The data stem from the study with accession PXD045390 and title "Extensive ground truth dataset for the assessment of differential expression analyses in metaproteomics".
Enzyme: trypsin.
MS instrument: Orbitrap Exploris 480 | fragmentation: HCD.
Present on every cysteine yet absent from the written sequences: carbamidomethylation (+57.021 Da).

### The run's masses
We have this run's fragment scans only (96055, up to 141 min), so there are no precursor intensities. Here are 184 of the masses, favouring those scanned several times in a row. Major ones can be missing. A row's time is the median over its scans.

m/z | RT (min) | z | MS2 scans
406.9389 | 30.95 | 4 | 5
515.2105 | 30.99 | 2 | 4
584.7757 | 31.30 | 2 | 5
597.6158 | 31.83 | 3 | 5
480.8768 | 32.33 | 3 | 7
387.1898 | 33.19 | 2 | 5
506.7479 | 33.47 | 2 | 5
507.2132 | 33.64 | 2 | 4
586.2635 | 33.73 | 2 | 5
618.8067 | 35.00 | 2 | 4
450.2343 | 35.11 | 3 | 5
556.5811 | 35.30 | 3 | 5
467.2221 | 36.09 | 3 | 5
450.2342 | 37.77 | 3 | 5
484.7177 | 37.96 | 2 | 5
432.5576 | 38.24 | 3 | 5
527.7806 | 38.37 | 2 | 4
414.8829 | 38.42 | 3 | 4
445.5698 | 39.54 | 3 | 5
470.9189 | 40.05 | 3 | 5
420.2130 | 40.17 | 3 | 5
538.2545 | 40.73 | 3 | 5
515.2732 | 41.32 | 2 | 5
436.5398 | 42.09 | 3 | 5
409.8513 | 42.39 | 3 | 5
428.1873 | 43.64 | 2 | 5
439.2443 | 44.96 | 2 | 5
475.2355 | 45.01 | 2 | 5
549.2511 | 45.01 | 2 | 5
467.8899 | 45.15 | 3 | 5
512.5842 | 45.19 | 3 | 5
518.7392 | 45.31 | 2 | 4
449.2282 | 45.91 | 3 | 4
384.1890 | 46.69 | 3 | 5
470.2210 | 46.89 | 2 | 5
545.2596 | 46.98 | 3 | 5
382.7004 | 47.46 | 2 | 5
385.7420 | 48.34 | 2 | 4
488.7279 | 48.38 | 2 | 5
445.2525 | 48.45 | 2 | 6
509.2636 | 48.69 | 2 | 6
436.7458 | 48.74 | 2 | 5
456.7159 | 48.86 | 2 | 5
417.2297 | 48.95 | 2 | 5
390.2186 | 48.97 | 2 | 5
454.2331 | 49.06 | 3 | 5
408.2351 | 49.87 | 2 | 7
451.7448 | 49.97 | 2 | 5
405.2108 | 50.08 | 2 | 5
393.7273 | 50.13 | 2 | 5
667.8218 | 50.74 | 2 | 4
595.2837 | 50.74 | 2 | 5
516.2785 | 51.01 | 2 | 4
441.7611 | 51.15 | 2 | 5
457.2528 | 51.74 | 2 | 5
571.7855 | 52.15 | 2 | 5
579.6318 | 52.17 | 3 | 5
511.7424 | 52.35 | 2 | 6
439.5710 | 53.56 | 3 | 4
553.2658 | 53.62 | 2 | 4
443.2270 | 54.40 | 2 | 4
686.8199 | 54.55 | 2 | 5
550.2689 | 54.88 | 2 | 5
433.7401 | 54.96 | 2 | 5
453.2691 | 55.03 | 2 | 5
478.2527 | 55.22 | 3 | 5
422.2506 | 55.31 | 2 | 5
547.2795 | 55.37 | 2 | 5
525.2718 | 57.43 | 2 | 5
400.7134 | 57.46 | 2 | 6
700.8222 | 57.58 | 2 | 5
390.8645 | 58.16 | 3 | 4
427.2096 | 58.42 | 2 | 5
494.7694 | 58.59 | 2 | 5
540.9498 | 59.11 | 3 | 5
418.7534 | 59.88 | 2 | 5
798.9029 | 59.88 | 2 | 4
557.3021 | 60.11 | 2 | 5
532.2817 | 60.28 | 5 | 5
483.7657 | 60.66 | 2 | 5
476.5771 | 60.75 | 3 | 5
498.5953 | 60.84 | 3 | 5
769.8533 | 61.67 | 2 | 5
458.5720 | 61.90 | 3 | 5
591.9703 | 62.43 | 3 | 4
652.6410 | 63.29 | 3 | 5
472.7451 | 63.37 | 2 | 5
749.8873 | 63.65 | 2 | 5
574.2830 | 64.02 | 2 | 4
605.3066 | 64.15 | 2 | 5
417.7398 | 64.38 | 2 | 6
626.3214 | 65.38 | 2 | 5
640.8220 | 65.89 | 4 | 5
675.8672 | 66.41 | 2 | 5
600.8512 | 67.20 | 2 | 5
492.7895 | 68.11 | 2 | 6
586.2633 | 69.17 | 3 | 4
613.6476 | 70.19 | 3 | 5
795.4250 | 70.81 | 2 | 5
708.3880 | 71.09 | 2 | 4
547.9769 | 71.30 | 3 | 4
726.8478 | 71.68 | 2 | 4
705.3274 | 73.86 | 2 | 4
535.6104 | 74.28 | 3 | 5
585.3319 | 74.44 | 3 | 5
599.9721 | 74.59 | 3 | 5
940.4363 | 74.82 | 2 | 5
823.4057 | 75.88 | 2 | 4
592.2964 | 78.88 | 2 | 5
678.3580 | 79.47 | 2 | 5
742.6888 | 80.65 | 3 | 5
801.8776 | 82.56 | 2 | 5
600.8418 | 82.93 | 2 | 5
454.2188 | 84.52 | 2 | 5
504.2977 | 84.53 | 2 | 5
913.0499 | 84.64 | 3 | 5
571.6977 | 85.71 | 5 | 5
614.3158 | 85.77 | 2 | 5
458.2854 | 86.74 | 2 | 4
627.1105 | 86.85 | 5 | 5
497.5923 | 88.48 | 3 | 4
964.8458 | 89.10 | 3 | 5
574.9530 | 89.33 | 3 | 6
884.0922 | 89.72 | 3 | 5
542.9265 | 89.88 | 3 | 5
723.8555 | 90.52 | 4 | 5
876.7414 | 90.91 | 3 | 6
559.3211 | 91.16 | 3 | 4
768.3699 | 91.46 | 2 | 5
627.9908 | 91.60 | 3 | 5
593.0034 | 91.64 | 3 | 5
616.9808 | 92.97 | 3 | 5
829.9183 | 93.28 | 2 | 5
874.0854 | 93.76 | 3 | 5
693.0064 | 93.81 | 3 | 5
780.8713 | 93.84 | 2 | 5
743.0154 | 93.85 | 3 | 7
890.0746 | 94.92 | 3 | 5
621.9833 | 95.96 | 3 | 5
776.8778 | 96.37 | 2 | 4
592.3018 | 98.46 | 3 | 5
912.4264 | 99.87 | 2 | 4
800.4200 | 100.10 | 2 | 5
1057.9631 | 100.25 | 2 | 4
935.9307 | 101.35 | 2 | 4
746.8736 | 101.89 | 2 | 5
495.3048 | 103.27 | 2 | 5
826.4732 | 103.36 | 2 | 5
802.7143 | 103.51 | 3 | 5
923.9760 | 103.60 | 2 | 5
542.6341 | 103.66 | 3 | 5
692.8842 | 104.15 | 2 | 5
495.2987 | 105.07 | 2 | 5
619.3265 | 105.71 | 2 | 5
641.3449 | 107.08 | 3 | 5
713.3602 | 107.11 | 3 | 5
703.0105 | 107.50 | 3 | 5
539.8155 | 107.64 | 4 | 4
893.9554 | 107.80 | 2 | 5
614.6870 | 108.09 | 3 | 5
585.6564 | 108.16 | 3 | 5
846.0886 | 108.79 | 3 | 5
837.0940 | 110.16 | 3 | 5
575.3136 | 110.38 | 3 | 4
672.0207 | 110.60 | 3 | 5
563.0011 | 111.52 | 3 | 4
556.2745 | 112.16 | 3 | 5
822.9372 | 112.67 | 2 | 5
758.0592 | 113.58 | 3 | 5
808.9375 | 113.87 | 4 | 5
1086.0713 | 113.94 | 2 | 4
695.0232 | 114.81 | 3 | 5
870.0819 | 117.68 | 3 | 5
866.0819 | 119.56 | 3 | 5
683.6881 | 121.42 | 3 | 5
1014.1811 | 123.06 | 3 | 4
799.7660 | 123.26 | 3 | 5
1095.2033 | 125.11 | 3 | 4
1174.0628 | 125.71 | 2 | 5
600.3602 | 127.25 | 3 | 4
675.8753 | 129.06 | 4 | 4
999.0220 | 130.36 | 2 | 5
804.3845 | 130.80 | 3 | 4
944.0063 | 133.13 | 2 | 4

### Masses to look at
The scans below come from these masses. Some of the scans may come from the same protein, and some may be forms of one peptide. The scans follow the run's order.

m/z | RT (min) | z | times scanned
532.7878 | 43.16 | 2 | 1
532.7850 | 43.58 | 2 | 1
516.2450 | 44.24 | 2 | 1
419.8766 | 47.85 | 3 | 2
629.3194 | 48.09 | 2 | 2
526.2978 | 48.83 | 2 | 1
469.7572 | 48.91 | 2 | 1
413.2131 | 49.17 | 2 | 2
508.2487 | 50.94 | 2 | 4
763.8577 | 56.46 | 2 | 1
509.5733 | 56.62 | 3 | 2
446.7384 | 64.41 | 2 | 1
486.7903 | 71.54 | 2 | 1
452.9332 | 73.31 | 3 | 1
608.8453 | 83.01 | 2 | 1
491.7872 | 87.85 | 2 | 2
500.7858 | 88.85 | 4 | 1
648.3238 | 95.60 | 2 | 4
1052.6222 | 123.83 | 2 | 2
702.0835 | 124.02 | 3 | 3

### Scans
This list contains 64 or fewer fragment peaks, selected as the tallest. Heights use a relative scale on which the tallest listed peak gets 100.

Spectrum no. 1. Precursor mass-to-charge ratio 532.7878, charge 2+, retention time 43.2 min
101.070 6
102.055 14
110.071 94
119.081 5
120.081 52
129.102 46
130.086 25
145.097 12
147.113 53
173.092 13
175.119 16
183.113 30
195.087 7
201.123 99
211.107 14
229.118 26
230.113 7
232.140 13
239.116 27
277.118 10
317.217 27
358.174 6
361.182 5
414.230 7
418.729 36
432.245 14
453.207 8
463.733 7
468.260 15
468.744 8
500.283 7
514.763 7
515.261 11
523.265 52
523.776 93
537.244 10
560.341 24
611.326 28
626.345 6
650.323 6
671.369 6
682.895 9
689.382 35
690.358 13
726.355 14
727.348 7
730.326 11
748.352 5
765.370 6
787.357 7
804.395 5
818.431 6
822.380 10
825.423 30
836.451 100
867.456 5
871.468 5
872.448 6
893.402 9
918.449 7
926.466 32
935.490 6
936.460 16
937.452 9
Labelled peaks:
| m/z | ion |
|---|---|
| 147.11 | y1 |
| 317.22 | y3 |
| 432.25 | y4 |
| 560.34 | y5 |
| 689.38 | y6 |
| 836.45 | y7 |
| 418.73 | y7++ |
| 468.26 | y8++ |
| 229.12 | b2 |
| 748.35 | b6 |
| 918.45 | b8 |
| 129.10 | y1-H2O |
| 130.09 | y1-NH3 |
| 414.23 | y4-H2O |
| 671.37 | y6-H2O |
| 211.11 | b2-H2O |
| 358.17 | b3-H2O |
| 787.36 | b7-H2O |
| 102.06 | a1 |
| 201.12 | a2 |
| 523.78 | parent-H2O++ |
| 277.12 | int FE |
| 120.08 | Imm-F |
Putative IDs:
* EVFEKDGIK (confidence 0.99)
From: UDP-N-acetylenolpyruvoylglucosamine reductase (murB, Q1ME35, Rhizobium johnstonii)

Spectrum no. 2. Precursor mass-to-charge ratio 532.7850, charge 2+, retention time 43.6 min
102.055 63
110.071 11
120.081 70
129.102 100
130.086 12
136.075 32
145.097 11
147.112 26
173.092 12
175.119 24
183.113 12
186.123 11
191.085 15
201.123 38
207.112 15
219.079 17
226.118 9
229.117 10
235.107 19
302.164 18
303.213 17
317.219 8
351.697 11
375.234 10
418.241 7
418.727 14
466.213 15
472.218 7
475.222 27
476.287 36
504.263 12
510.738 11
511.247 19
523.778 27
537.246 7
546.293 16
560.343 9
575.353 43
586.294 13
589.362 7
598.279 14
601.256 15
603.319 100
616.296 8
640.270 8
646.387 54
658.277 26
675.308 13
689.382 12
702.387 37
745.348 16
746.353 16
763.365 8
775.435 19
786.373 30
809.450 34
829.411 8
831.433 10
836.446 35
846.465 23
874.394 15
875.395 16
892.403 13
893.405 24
Same precursor as scan 1 and at about the same time. Shared peaks include scan 1's b2, y1, y3, y5, y6, y7 and y7++.
Labelled peaks:
| m/z | ion |
|---|---|
| 147.11 | y1 |
| 317.22 | y3 |
| 560.34 | y5 |
| 689.38 | y6 |
| 836.45 | y7 |
| 418.73 | y7++ |
| 229.12 | b2 |
| 129.10 | y1-H2O |
| 130.09 | y1-NH3 |
| 616.30 | b5-NH3 |
| 102.06 | a1 |
| 201.12 | a2 |
| 523.78 | parent-H2O++ |
| 120.08 | Imm-F |
Putative IDs:
* EVFEKDGIK (confidence 0.98)
From: UDP-N-acetylenolpyruvoylglucosamine reductase (murB, Q1ME35, Rhizobium johnstonii)
Probably mixed in: EGDKVSFEVGQDRK (3+, m/z 531.93): y2 303.21, y3 418.24, y5 603.32, y6 702.39, b7 763.37, y7 831.43, b8 892.40

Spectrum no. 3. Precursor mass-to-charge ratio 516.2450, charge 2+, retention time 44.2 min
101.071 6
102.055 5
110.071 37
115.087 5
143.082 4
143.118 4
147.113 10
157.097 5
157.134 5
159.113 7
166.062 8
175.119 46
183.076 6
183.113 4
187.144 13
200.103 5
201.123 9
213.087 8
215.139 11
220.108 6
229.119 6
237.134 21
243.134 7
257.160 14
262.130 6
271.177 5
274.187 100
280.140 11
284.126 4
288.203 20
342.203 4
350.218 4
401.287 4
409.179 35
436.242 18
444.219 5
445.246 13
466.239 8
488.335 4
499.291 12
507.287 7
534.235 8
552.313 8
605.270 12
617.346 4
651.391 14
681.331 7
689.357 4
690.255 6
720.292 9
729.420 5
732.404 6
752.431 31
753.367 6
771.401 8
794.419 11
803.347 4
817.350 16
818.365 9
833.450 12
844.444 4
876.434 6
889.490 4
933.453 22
Labelled peaks:
| m/z | ion |
|---|---|
| 175.12 | y1 |
| 534.24 | y4 |
| 605.27 | y5 |
| 720.29 | y6 |
| 817.35 | y7 |
| 409.18 | y7++ |
| 215.14 | b2 |
| 187.14 | a2 |
| 284.13 | int PDA |
Putative IDs:
* ITPDAPM[Oxidation]DR (confidence 0.99)
From: UDP-N-acetylenolpyruvoylglucosamine reductase (murB, Q1ME35, Rhizobium johnstonii)

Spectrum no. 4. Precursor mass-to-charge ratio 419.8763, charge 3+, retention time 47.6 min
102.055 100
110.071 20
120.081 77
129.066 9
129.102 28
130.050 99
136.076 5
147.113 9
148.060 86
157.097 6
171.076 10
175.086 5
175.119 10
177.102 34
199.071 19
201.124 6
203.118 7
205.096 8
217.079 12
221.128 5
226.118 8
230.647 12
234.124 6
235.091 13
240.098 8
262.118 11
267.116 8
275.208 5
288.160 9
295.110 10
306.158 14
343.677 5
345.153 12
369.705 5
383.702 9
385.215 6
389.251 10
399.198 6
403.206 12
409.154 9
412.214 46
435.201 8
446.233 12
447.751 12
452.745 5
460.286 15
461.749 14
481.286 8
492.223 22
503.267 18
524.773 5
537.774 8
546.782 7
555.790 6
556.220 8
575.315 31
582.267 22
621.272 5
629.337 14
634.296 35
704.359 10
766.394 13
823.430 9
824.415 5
Labelled peaks:
| m/z | ion |
|---|---|
| 148.06 | y1 |
| 235.09 | y2 |
| 435.20 | y4 |
| 492.22 | y5 |
| 385.22 | b3 |
| 629.34 | b5 |
| 766.39 | b6 |
| 383.70 | b6++ |
| 823.43 | b7 |
| 412.21 | b7++ |
| 461.75 | b8++ |
| 555.79 | b10++ |
| 130.05 | y1-H2O |
| 217.08 | y2-H2O |
| 403.21 | b7-H2O++ |
| 452.75 | b8-H2O++ |
| 503.27 | b9-H2O++ |
| 546.78 | b10-H2O++ |
| 102.06 | a1 |
| 201.12 | a2 |
| 129.10 | int GV-CO |
| 157.10 | int GV |
| 110.07 | Imm-H |
| 120.08 | Imm-F |
Putative IDs:
* EVRPFHGVTSE (confidence 0.90)
From: UDP-N-acetylenolpyruvoylglucosamine reductase (murB, Q1ME35, Rhizobium johnstonii)
Probably mixed in: M[Oxidation]FNFEDANKK (3+, m/z 420.53): y1 147.11, y2 275.21, b2 295.11, y3 389.25, b3 409.15, y4 460.29, b4 556.22, y5 575.32, y6 704.36

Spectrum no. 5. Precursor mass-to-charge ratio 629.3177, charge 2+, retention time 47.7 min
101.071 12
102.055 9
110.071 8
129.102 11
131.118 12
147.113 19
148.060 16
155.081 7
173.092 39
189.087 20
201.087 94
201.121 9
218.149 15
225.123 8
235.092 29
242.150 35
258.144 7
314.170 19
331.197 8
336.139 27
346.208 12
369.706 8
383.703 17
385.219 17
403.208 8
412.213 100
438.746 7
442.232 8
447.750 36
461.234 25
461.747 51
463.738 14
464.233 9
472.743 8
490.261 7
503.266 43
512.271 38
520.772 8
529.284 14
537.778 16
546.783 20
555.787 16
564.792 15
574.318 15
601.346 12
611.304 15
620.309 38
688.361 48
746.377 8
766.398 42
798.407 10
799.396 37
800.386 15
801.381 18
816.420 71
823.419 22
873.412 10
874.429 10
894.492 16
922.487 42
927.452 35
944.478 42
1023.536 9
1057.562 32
Same neutral mass as scan 4, at another charge and at about the same time. Recurring here: that scan's b6, b6++, b7, b7++, b8++, b10++, y1 and y2.
Labelled peaks:
| m/z | ion |
|---|---|
| 148.06 | y1 |
| 235.09 | y2 |
| 336.14 | y3 |
| 873.41 | y8 |
| 564.79 | y10++ |
| 385.22 | b3 |
| 766.40 | b6 |
| 383.70 | b6++ |
| 823.42 | b7 |
| 412.21 | b7++ |
| 922.49 | b8 |
| 461.75 | b8++ |
| 1023.54 | b9 |
| 512.27 | b9++ |
| 555.79 | b10++ |
| 403.21 | b7-H2O++ |
| 503.27 | b9-H2O++ |
| 546.78 | b10-H2O++ |
| 102.06 | a1 |
| 201.12 | a2 |
| 894.49 | a8 |
| 620.31 | parent-H2O++ |
| 189.09 | int TS |
| 258.14 | int GVT |
| 110.07 | Imm-H |
Putative IDs:
* EVRPFHGVTSE (confidence 0.99)
From: UDP-N-acetylenolpyruvoylglucosamine reductase (murB, Q1ME35, Rhizobium johnstonii)

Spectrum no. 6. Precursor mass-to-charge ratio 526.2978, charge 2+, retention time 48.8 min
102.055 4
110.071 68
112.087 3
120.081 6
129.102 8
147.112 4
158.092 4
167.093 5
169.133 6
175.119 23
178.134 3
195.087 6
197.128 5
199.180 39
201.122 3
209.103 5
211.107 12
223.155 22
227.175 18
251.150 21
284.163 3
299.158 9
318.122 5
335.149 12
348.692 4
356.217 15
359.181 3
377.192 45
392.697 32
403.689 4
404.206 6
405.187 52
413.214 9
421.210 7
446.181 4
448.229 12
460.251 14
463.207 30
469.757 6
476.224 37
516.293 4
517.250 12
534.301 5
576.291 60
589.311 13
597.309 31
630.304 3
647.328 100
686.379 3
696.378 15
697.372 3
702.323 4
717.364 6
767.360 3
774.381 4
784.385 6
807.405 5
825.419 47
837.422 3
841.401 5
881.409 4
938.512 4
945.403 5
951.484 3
Labelled peaks:
| m/z | ion |
|---|---|
| 175.12 | y1 |
| 460.25 | y4 |
| 597.31 | y5 |
| 299.16 | y5++ |
| 696.38 | y6 |
| 348.69 | y6++ |
| 825.42 | y7 |
| 413.21 | y7++ |
| 938.51 | y8 |
| 469.76 | y8++ |
| 227.18 | b2 |
| 356.22 | b3 |
| 158.09 | y1-NH3 |
| 807.41 | y7-H2O |
| 404.21 | y7-H2O++ |
| 199.18 | a2 |
| 102.06 | Imm-E |
| 110.07 | Imm-H |
| 112.09 | Imm-R-NH3 |
Putative IDs:
* LIEVHAVDR (confidence 0.99)
From: UDP-N-acetylenolpyruvoylglucosamine reductase (murB, Q1ME35, Rhizobium johnstonii)

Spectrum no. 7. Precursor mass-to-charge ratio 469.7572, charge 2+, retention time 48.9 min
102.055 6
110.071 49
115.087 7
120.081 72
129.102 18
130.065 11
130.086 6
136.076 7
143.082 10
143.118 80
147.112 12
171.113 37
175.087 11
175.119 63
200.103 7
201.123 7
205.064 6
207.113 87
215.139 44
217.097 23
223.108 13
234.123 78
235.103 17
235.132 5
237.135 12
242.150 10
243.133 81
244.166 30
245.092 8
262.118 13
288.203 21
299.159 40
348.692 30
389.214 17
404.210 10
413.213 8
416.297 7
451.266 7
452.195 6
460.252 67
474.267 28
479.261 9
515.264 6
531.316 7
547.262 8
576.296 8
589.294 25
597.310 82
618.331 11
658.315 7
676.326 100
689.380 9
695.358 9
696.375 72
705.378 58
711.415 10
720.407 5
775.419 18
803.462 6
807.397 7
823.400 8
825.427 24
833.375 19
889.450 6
Against scan 6, this peptide measures about 113.08 Da lighter. Shared peaks include scan 6's y1, y4, y5, y5++, y6, y6++, y7 and y7++. Shifted by that mass: that scan's b3 to 243.13 (b2 here).
Labelled peaks:
| m/z | ion |
|---|---|
| 175.12 | y1 |
| 389.21 | y3 |
| 460.25 | y4 |
| 597.31 | y5 |
| 299.16 | y5++ |
| 696.38 | y6 |
| 348.69 | y6++ |
| 825.43 | y7 |
| 413.21 | y7++ |
| 243.13 | b2 |
| 479.26 | b4 |
| 404.21 | y7-H2O++ |
| 215.14 | a2 |
| 451.27 | a4 |
| 102.06 | Imm-E |
| 110.07 | Imm-H |
Putative IDs:
* IEVHAVDR (confidence 0.99)
From: UDP-N-acetylenolpyruvoylglucosamine reductase (murB, Q1ME35, Rhizobium johnstonii)

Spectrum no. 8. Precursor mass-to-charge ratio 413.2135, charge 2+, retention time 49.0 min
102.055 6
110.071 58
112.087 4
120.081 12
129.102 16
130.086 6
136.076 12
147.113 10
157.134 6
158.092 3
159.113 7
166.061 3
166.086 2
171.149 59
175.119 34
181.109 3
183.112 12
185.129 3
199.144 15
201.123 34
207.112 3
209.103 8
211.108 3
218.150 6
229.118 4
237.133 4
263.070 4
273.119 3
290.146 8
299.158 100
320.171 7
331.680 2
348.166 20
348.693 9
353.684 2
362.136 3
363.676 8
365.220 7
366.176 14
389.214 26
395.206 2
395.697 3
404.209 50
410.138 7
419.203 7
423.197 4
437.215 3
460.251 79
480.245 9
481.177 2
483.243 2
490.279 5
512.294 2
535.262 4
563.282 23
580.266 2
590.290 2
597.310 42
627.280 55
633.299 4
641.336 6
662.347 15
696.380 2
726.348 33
Against scan 7, this peptide measures about 113.09 Da lighter. Recurring here: that scan's y1, y3, y4, y5, y5++, y6 and y6++. Moved by the same mass: scan 7's b4 to 366.18 (b3 here).
Labelled peaks:
| m/z | ion |
|---|---|
| 175.12 | y1 |
| 290.15 | y2 |
| 389.21 | y3 |
| 460.25 | y4 |
| 597.31 | y5 |
| 299.16 | y5++ |
| 696.38 | y6 |
| 348.69 | y6++ |
| 229.12 | b2 |
| 366.18 | b3 |
| 437.22 | b4 |
| 158.09 | y1-NH3 |
| 273.12 | y2-NH3 |
| 211.11 | b2-H2O |
| 348.17 | b3-H2O |
| 419.20 | b4-H2O |
| 633.30 | b6-H2O |
| 102.06 | a1 |
| 201.12 | a2 |
| 404.21 | parent-H2O++ |
| 181.11 | int HA-CO |
| 209.10 | int HA |
| 237.13 | int VH |
| 423.20 | int HAVD |
| 110.07 | Imm-H |
| 112.09 | Imm-R-NH3 |
Putative IDs:
* EVHAVDR (confidence 0.99)
From: UDP-N-acetylenolpyruvoylglucosamine reductase (murB, Q1ME35, Rhizobium johnstonii)

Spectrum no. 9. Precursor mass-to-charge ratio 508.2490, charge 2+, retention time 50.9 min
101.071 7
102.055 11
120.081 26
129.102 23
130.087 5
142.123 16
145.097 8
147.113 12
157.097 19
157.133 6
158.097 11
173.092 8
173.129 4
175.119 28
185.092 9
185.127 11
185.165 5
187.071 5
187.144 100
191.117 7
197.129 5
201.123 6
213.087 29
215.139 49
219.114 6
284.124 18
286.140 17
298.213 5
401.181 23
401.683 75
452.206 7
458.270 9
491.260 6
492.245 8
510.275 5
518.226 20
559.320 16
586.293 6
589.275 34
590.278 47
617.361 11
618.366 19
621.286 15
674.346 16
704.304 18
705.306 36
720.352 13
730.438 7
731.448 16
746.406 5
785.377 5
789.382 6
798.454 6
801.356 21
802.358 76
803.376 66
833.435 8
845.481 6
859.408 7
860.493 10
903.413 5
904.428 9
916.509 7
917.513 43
Against scan 3, this peptide measures about 15.99 Da lighter. Shared peaks include scan 3's b2 and y1. Shifted by that mass, divided by the ion's charge: scan 3's y5 to 589.28, y6 to 704.30, y7 to 801.36, y7++ to 401.18.
Labelled peaks:
| m/z | ion |
|---|---|
| 175.12 | y1 |
| 589.28 | y5 |
| 704.30 | y6 |
| 801.36 | y7 |
| 401.18 | y7++ |
| 215.14 | b2 |
| 286.14 | y5-H2O++ |
| 197.13 | b2-H2O |
| 187.14 | a2 |
| 284.12 | int PDA |
Putative IDs:
* ITPDAPMDR (confidence 0.95)
From: UDP-N-acetylenolpyruvoylglucosamine reductase (murB, Q1ME35, Rhizobium johnstonii)

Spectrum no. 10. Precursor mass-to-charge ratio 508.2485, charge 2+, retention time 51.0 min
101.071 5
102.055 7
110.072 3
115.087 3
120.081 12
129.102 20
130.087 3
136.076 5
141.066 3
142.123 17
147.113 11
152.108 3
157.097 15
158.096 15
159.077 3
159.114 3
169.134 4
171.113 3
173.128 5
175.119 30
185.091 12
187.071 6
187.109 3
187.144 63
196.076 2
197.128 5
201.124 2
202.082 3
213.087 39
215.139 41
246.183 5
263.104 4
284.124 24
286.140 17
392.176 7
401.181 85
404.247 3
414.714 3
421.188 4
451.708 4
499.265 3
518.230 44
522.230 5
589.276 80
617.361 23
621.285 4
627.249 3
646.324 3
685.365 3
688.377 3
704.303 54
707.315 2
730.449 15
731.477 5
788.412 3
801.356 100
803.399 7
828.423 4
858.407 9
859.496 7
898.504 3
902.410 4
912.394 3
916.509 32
The same precursor as scan 9 and at about the same time. The peaks in common include scan 9's b2, y1, y5, y6, y7 and y7++.
Labelled peaks:
| m/z | ion |
|---|---|
| 175.12 | y1 |
| 421.19 | y3 |
| 589.28 | y5 |
| 704.30 | y6 |
| 801.36 | y7 |
| 401.18 | y7++ |
| 902.41 | y8 |
| 451.71 | y8++ |
| 215.14 | b2 |
| 286.14 | y5-H2O++ |
| 392.18 | y7-H2O++ |
| 197.13 | b2-H2O |
| 187.14 | a2 |
| 159.08 | int DA-CO |
| 185.09 | int PD-CO |
| 187.07 | int DA |
| 213.09 | int PD |
| 284.12 | int PDA |
Putative IDs:
* ITPDAPMDR (confidence 0.99)
From: UDP-N-acetylenolpyruvoylglucosamine reductase (murB, Q1ME35, Rhizobium johnstonii)
Probably mixed in: VGEIVNGTVK (2+, m/z 508.29): y1 147.11, b2 157.10, y2 246.18, y4 404.25, y6 617.36, y7 730.45, y9 916.51

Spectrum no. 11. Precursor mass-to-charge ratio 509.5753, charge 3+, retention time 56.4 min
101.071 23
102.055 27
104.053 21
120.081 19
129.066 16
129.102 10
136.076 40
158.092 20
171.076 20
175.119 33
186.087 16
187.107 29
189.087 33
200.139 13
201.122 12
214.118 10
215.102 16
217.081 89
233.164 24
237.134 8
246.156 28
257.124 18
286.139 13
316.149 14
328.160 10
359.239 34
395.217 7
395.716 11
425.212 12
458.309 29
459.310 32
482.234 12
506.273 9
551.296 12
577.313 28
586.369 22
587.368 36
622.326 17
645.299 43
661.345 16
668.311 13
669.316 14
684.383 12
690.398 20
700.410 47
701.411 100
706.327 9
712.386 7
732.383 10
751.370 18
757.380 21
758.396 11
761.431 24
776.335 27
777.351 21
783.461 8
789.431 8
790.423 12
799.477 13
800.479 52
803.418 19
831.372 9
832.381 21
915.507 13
Labelled peaks:
| m/z | ion |
|---|---|
| 175.12 | y1 |
| 425.21 | y3 |
| 645.30 | y5 |
| 776.34 | y6 |
| 237.13 | b2 |
| 551.30 | b5 |
| 622.33 | b6 |
| 751.37 | b7 |
| 158.09 | y1-NH3 |
| 102.06 | Imm-E |
| 104.05 | Imm-M |
| 136.08 | Imm-Y |
Putative IDs:
* HVLSNAEMGYSYR (confidence 0.99)
From: UDP-N-acetylenolpyruvoylglucosamine reductase (murB, Q1ME35, Rhizobium johnstonii)
Probably mixed in: TDVNQVLAR (2+, m/z 508.28): b2 217.08, y2 246.16, b3 316.15, y3 359.24, y4 458.31, y5 586.37, y6 700.41, y7 799.48

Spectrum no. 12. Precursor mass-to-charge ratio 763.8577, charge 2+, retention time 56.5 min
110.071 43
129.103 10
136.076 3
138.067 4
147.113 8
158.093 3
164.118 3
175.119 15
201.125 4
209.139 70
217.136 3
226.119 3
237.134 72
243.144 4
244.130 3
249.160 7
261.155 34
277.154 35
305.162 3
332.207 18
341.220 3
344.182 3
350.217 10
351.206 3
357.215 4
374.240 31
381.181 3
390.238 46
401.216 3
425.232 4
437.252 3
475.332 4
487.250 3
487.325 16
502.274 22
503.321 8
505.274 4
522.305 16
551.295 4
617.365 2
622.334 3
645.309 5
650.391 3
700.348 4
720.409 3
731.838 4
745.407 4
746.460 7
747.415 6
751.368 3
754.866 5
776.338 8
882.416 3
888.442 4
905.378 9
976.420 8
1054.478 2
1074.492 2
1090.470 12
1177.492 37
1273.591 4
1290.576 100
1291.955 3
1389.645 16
Same neutral mass as scan 11, in a different charge state and at about the same time. Recurring here: that scan's b2, b5, b6, b7, y1, y5 and y6.
Labelled peaks:
| m/z | ion |
|---|---|
| 175.12 | y1 |
| 645.31 | y5 |
| 776.34 | y6 |
| 905.38 | y7 |
| 976.42 | y8 |
| 1090.47 | y9 |
| 1177.49 | y10 |
| 1290.58 | y11 |
| 1389.65 | y12 |
| 237.13 | b2 |
| 350.22 | b3 |
| 437.25 | b4 |
| 551.30 | b5 |
| 622.33 | b6 |
| 751.37 | b7 |
| 882.42 | b8 |
| 158.09 | y1-NH3 |
| 332.21 | b3-H2O |
| 209.14 | a2 |
| 201.13 | int LS |
| 110.07 | Imm-H |
| 136.08 | Imm-Y |
Putative IDs:
* HVLSNAEMGYSYR (confidence 0.99)
From: UDP-N-acetylenolpyruvoylglucosamine reductase (murB, Q1ME35, Rhizobium johnstonii)

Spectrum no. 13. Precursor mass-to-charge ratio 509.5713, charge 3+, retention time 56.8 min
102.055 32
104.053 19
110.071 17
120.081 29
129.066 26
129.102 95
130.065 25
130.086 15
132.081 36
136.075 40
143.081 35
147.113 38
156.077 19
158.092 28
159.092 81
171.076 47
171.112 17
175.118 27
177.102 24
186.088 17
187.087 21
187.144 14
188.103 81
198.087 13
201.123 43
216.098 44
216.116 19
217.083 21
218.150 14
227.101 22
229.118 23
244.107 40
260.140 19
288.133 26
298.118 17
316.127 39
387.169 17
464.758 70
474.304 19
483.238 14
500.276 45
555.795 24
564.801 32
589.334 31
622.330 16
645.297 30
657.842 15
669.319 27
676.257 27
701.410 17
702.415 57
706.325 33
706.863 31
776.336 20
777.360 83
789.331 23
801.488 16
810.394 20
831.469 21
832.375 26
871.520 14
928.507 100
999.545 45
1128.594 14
The same neutral mass as scan 12, in a different charge state and at about the same time. Recurring here: that scan's b6, y1, y5 and y6.
Labelled peaks:
| m/z | ion |
|---|---|
| 175.12 | y1 |
| 645.30 | y5 |
| 776.34 | y6 |
| 622.33 | b6 |
| 158.09 | y1-NH3 |
| 102.06 | Imm-E |
| 104.05 | Imm-M |
| 110.07 | Imm-H |
| 136.08 | Imm-Y |
Putative IDs:
* HVLSNAEMGYSYR (confidence 0.90)
From: UDP-N-acetylenolpyruvoylglucosamine reductase (murB, Q1ME35, Rhizobium johnstonii)

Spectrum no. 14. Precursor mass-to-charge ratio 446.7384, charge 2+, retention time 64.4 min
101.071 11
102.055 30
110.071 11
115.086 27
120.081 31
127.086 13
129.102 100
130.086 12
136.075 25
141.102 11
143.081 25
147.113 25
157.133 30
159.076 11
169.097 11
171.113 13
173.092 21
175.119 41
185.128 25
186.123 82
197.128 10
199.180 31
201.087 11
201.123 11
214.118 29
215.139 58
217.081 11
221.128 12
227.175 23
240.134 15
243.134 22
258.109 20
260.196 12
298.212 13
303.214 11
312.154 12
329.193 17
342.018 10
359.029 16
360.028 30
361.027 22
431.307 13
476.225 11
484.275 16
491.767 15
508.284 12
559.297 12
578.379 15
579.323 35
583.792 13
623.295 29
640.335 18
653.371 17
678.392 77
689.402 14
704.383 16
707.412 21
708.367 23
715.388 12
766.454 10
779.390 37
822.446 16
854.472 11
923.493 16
Labelled peaks:
| m/z | ion |
|---|---|
| 175.12 | y1 |
| 329.19 | y3 |
| 476.23 | y4 |
| 623.30 | y5 |
| 312.15 | y5++ |
| 779.39 | y7 |
| 171.11 | b2 |
| 559.30 | y5-CH4SO |
| 715.39 | y7-CH4SO |
| 120.08 | Imm-F |
Putative IDs:
* LGVFM[Oxidation]PGR (confidence 0.90)
From: UDP-N-acetylenolpyruvoylglucosamine reductase (murB, Q1ME35, Rhizobium johnstonii)

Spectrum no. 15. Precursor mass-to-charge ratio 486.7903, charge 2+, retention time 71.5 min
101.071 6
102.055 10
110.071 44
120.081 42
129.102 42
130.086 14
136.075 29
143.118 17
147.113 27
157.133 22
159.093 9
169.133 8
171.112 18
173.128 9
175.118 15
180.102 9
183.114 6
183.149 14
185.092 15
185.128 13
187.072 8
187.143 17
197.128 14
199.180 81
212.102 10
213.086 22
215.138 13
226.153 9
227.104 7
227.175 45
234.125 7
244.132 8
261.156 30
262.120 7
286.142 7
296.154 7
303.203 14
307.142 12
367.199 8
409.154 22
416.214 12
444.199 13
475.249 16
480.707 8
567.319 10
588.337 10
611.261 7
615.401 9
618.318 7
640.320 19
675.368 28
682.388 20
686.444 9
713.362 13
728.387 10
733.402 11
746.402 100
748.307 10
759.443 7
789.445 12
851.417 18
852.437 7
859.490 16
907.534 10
Labelled peaks:
| m/z | ion |
|---|---|
| 147.11 | y1 |
| 303.20 | y3 |
| 475.25 | y5 |
| 588.34 | y6 |
| 675.37 | y7 |
| 746.40 | y8 |
| 859.49 | y9 |
| 227.18 | b2 |
| 129.10 | y1-H2O |
| 130.09 | y1-NH3 |
| 728.39 | y8-H2O |
| 199.18 | a2 |
Putative IDs:
* LLASLGDGVK (confidence 0.99)
From: UDP-N-acetylenolpyruvoylglucosamine reductase (murB, Q1ME35, Rhizobium johnstonii)
Probably mixed in: NFM[Oxidation]PLPDFGGHHPDPNPVHCK (5+, m/z 486.62): b2 262.12, y2 307.14, b3 409.15, y3 444.20, y5 640.32, y7 851.42

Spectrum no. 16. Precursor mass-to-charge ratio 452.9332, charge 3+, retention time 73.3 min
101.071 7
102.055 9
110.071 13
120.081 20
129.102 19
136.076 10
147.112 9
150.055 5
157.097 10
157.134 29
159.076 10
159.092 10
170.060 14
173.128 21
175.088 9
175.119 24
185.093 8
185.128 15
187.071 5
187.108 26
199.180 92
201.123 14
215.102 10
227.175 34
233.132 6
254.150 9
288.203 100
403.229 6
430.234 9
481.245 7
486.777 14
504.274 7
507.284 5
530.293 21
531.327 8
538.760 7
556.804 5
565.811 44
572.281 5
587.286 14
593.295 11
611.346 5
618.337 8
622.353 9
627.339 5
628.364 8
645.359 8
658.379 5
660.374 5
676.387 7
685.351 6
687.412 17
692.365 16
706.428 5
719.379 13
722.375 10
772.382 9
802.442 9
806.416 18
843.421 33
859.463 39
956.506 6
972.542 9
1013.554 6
Relative to scan 15, this peptide measures about 384.21 Da heavier. The peaks in common include that scan's b2. Shifted by that mass: scan 15's y1 to 531.33 (y4 here), y3 to 687.41 (y6 here), y5 to 859.46 (y8 here), y6 to 972.54 (y9 here).
Labelled peaks:
| m/z | ion |
|---|---|
| 175.12 | y1 |
| 288.20 | y2 |
| 403.23 | y3 |
| 531.33 | y4 |
| 687.41 | y6 |
| 802.44 | y7 |
| 859.46 | y8 |
| 430.23 | y8++ |
| 972.54 | y9 |
| 486.78 | y9++ |
| 530.29 | y10++ |
| 565.81 | y11++ |
| 622.35 | y12++ |
| 227.18 | b2 |
| 556.80 | y11-H2O++ |
| 199.18 | a2 |
| 129.10 | int GV-CO |
| 157.10 | int GV |
| 157.13 | int LA-CO |
| 159.08 | int AS |
| 173.13 | int SL-CO |
| 185.13 | int LA |
| 201.12 | int SL |
Putative IDs:
* LLASLGDGVKDIR (confidence 0.99)
From: UDP-N-acetylenolpyruvoylglucosamine reductase (murB, Q1ME35, Rhizobium johnstonii)

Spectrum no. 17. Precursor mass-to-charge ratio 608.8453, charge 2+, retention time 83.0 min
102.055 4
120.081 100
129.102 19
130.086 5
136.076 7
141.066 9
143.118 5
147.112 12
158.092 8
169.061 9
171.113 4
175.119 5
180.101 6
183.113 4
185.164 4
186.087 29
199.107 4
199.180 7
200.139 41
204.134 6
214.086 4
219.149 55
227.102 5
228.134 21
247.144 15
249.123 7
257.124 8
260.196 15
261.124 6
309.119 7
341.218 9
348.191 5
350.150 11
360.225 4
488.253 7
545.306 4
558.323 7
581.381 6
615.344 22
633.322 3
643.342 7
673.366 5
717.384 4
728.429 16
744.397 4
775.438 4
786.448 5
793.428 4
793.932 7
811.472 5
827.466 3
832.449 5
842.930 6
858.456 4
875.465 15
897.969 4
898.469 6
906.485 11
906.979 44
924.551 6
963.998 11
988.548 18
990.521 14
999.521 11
Labelled peaks: no ion series assigned
Putative IDs: no confident match

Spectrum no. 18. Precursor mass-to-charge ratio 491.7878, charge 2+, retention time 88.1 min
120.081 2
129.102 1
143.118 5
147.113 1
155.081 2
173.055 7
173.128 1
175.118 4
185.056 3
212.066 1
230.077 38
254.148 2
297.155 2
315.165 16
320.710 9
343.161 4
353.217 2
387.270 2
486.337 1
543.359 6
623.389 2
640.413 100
Labelled peaks:
| m/z | ion |
|---|---|
| 175.12 | y1 |
| 387.27 | y3 |
| 486.34 | y4 |
| 543.36 | y5 |
| 640.41 | y6 |
| 320.71 | y6++ |
| 173.06 | b2 |
| 230.08 | b3 |
| 343.16 | b4 |
| 623.39 | y6-NH3 |
| 212.07 | b3-H2O |
| 315.17 | a4 |
| 155.08 | int PG |
| 254.15 | int PGV |
| 353.22 | int PGVV |
Putative IDs:
* DGGIPGVVLR (confidence 0.99)
From: UDP-N-acetylenolpyruvoylglucosamine reductase (murB, Q1ME35, Rhizobium johnstonii)

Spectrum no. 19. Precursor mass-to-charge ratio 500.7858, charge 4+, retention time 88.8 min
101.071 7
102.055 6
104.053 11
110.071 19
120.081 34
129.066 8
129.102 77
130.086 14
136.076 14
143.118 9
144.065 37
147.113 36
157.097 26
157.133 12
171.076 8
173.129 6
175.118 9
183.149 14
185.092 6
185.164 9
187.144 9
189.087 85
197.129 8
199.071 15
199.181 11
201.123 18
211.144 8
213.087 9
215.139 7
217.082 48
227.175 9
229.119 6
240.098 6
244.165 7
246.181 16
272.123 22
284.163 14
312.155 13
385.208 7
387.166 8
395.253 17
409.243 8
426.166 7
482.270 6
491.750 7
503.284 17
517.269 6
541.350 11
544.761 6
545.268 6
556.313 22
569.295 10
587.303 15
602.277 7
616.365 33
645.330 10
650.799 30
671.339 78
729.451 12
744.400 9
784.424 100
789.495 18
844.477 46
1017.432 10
Labelled peaks: no ion series assigned
Putative IDs: unknown
Several fragments fit a peptide of similar m/z: GVDILADAVK (2+, m/z 500.79): y1 147.11, b2 157.10, y2 246.18, b3 272.12, b4 385.21, y5 503.28, y6 616.37, y7 729.45, y8 844.48

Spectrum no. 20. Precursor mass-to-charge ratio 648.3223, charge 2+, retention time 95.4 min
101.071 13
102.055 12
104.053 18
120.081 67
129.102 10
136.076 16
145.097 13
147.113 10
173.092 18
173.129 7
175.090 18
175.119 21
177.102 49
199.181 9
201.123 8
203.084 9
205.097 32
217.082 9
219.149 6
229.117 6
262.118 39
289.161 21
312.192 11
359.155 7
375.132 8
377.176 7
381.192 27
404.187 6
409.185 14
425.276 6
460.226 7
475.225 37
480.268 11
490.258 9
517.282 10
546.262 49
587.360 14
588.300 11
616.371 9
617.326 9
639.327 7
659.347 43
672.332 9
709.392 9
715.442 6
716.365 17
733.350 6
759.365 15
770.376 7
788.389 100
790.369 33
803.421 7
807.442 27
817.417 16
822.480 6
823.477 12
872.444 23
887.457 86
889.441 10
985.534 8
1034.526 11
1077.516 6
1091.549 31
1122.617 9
Labelled peaks:
| m/z | ion |
|---|---|
| 175.12 | y1 |
| 289.16 | y2 |
| 475.23 | y4 |
| 546.26 | y5 |
| 659.35 | y6 |
| 788.39 | y7 |
| 887.46 | y8 |
| 1034.53 | y9 |
| 1091.55 | y10 |
| 205.10 | b2 |
| 262.12 | b3 |
| 409.19 | b4 |
| 770.38 | y7-H2O |
| 177.10 | a2 |
| 381.19 | a4 |
| 201.12 | int VE-CO |
| 229.12 | int VE |
| 102.06 | Imm-E |
| 120.08 | Imm-F |
Putative IDs:
* GFGFVELAGENR (confidence 0.99)
From: UDP-N-acetylenolpyruvoylglucosamine reductase (murB, Q1ME35, Rhizobium johnstonii)
Probably mixed in: EADCIFQSTVGNELSDR (3+, m/z 647.63): y3 377.18, y4 490.26, y6 733.35, y7 790.37, y8 889.44, y10 1077.52

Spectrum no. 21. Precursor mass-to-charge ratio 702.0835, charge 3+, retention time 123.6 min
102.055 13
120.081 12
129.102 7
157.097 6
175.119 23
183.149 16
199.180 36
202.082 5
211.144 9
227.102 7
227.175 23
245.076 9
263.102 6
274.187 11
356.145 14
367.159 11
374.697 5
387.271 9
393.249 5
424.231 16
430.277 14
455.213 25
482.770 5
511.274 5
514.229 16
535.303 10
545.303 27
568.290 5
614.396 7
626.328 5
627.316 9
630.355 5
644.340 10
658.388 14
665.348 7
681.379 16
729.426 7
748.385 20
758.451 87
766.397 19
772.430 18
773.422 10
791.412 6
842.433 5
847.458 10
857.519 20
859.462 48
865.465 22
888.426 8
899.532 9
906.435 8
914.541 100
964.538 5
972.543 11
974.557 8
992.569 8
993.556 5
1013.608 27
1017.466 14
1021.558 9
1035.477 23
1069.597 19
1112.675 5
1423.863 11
Labelled peaks:
| m/z | ion |
|---|---|
| 175.12 | y1 |
| 274.19 | y2 |
| 387.27 | y3 |
| 614.40 | y5 |
| 758.45 | y7 |
| 857.52 | y8 |
| 914.54 | y9 |
| 1013.61 | y10 |
| 1112.68 | y11 |
| 1423.86 | y14 |
| 227.18 | b2 |
| 681.38 | b6 |
| 992.57 | b9 |
| 974.56 | b9-H2O |
| 199.18 | a2 |
| 129.10 | int VG-CO |
| 157.10 | int VG |
| 183.15 | int LP-CO |
| 202.08 | int SN |
| 211.14 | int LP |
| 227.10 | int PE |
| 356.15 | int PEE |
| 455.21 | int PEEV |
| 665.35 | int PEEVPL |
| 102.06 | Imm-E |
Putative IDs:
* ILPEEVPLTVVGVGSNILVR (confidence 0.99)
From: UDP-N-acetylenolpyruvoylglucosamine reductase (murB, Q1ME35, Rhizobium johnstonii)

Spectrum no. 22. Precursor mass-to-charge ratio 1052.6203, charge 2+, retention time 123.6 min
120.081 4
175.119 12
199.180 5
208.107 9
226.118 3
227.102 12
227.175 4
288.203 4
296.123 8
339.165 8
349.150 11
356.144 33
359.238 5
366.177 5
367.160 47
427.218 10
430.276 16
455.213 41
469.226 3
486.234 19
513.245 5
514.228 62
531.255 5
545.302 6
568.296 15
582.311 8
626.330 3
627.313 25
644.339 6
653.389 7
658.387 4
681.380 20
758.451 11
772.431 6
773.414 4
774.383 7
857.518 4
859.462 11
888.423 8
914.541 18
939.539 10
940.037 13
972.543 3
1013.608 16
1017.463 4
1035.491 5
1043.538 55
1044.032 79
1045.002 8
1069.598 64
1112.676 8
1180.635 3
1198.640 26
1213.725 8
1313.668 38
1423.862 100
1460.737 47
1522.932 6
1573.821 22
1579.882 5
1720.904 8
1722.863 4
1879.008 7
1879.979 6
The same neutral mass as scan 21, at another charge and at about the same time. The peaks in common include scan 21's b6, y1, y7, y8, y9, y10, y11 and y14.
Labelled peaks:
| m/z | ion |
|---|---|
| 175.12 | y1 |
| 758.45 | y7 |
| 857.52 | y8 |
| 914.54 | y9 |
| 1013.61 | y10 |
| 1112.68 | y11 |
| 1213.73 | y12 |
| 1423.86 | y14 |
| 1522.93 | y15 |
| 939.54 | y18++ |
| 227.18 | b2 |
| 582.31 | b5 |
| 681.38 | b6 |
| 199.18 | a2 |
| 653.39 | a6 |
| 356.14 | int PEE |
| 455.21 | int PEEV |
| 469.23 | int LPEE |
| 940.04 | y18++ isotope |
Putative IDs:
* ILPEEVPLTVVGVGSNILVR (confidence 0.99)
From: UDP-N-acetylenolpyruvoylglucosamine reductase (murB, Q1ME35, Rhizobium johnstonii)

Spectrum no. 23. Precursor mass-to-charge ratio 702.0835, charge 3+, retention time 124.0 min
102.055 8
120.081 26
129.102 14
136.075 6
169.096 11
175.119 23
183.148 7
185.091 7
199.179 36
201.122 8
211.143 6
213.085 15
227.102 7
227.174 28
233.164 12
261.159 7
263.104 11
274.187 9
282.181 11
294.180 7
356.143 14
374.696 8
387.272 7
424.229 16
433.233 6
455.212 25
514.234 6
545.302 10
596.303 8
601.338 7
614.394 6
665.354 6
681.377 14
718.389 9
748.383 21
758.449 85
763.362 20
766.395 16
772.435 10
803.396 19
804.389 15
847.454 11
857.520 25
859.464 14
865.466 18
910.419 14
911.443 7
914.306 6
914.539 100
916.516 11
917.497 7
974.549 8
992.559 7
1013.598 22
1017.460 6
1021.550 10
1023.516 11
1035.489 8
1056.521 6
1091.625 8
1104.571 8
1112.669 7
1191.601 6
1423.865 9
Same precursor as scan 21 and at about the same time. The peaks in common include that scan's y3, y5, y7, y8, y9, y10, y11 and y14.
Labelled peaks:
| m/z | ion |
|---|---|
| 175.12 | y1 |
| 274.19 | y2 |
| 387.27 | y3 |
| 614.39 | y5 |
| 758.45 | y7 |
| 857.52 | y8 |
| 914.54 | y9 |
| 1013.60 | y10 |
| 1112.67 | y11 |
| 1423.87 | y14 |
| 227.17 | b2 |
| 681.38 | b6 |
| 992.56 | b9 |
| 1091.63 | b10 |
| 974.55 | b9-H2O |
| 199.18 | a2 |
| 183.15 | int LP-CO |
| 201.12 | int TV |
| 211.14 | int LP |
| 227.10 | int PE |
| 356.14 | int PEE |
| 455.21 | int PEEV |
| 102.06 | Imm-E |
Putative IDs:
* ILPEEVPLTVVGVGSNILVR (confidence 0.99)
From: UDP-N-acetylenolpyruvoylglucosamine reductase (murB, Q1ME35, Rhizobium johnstonii)

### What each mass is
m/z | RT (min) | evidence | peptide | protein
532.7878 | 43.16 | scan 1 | EVFEKDGIK | murB
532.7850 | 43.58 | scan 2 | EVFEKDGIK | murB
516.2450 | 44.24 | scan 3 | ITPDAPM[Oxidation]DR | murB
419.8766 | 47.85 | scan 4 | EVRPFHGVTSE | murB
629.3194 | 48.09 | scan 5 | EVRPFHGVTSE | murB
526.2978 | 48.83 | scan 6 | LIEVHAVDR | murB
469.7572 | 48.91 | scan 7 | IEVHAVDR | murB
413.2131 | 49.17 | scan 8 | EVHAVDR | murB
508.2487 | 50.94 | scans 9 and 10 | ITPDAPMDR | murB
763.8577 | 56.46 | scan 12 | HVLSNAEMGYSYR | murB
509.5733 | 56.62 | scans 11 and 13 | HVLSNAEMGYSYR | murB
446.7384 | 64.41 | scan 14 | LGVFM[Oxidation]PGR | murB
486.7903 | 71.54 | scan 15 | LLASLGDGVK | murB
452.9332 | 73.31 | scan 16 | LLASLGDGVKDIR | murB
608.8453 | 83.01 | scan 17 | no label | -
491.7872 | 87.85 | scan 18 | DGGIPGVVLR | murB
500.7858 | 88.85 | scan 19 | no label | -
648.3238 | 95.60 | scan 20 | GFGFVELAGENR | murB
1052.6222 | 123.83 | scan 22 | ILPEEVPLTVVGVGSNILVR | murB
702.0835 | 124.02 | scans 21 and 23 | ILPEEVPLTVVGVGSNILVR | murB

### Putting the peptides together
- Scans 1, 2, 3, 4, 5, 6, 7, 8, 9, 10, 11, 12, 13, 14, 15, 16, 18, 20, 21, 22 and 23: 13 peptides of UDP-N-acetylenolpyruvoylglucosamine reductase (murB, Q1ME35, Rhizobium johnstonii). These scans cover residues 9-21, 24-32, 60-89, 94-105, 158-166, 171-183, 290-298 and 306-324 of its 324 residues.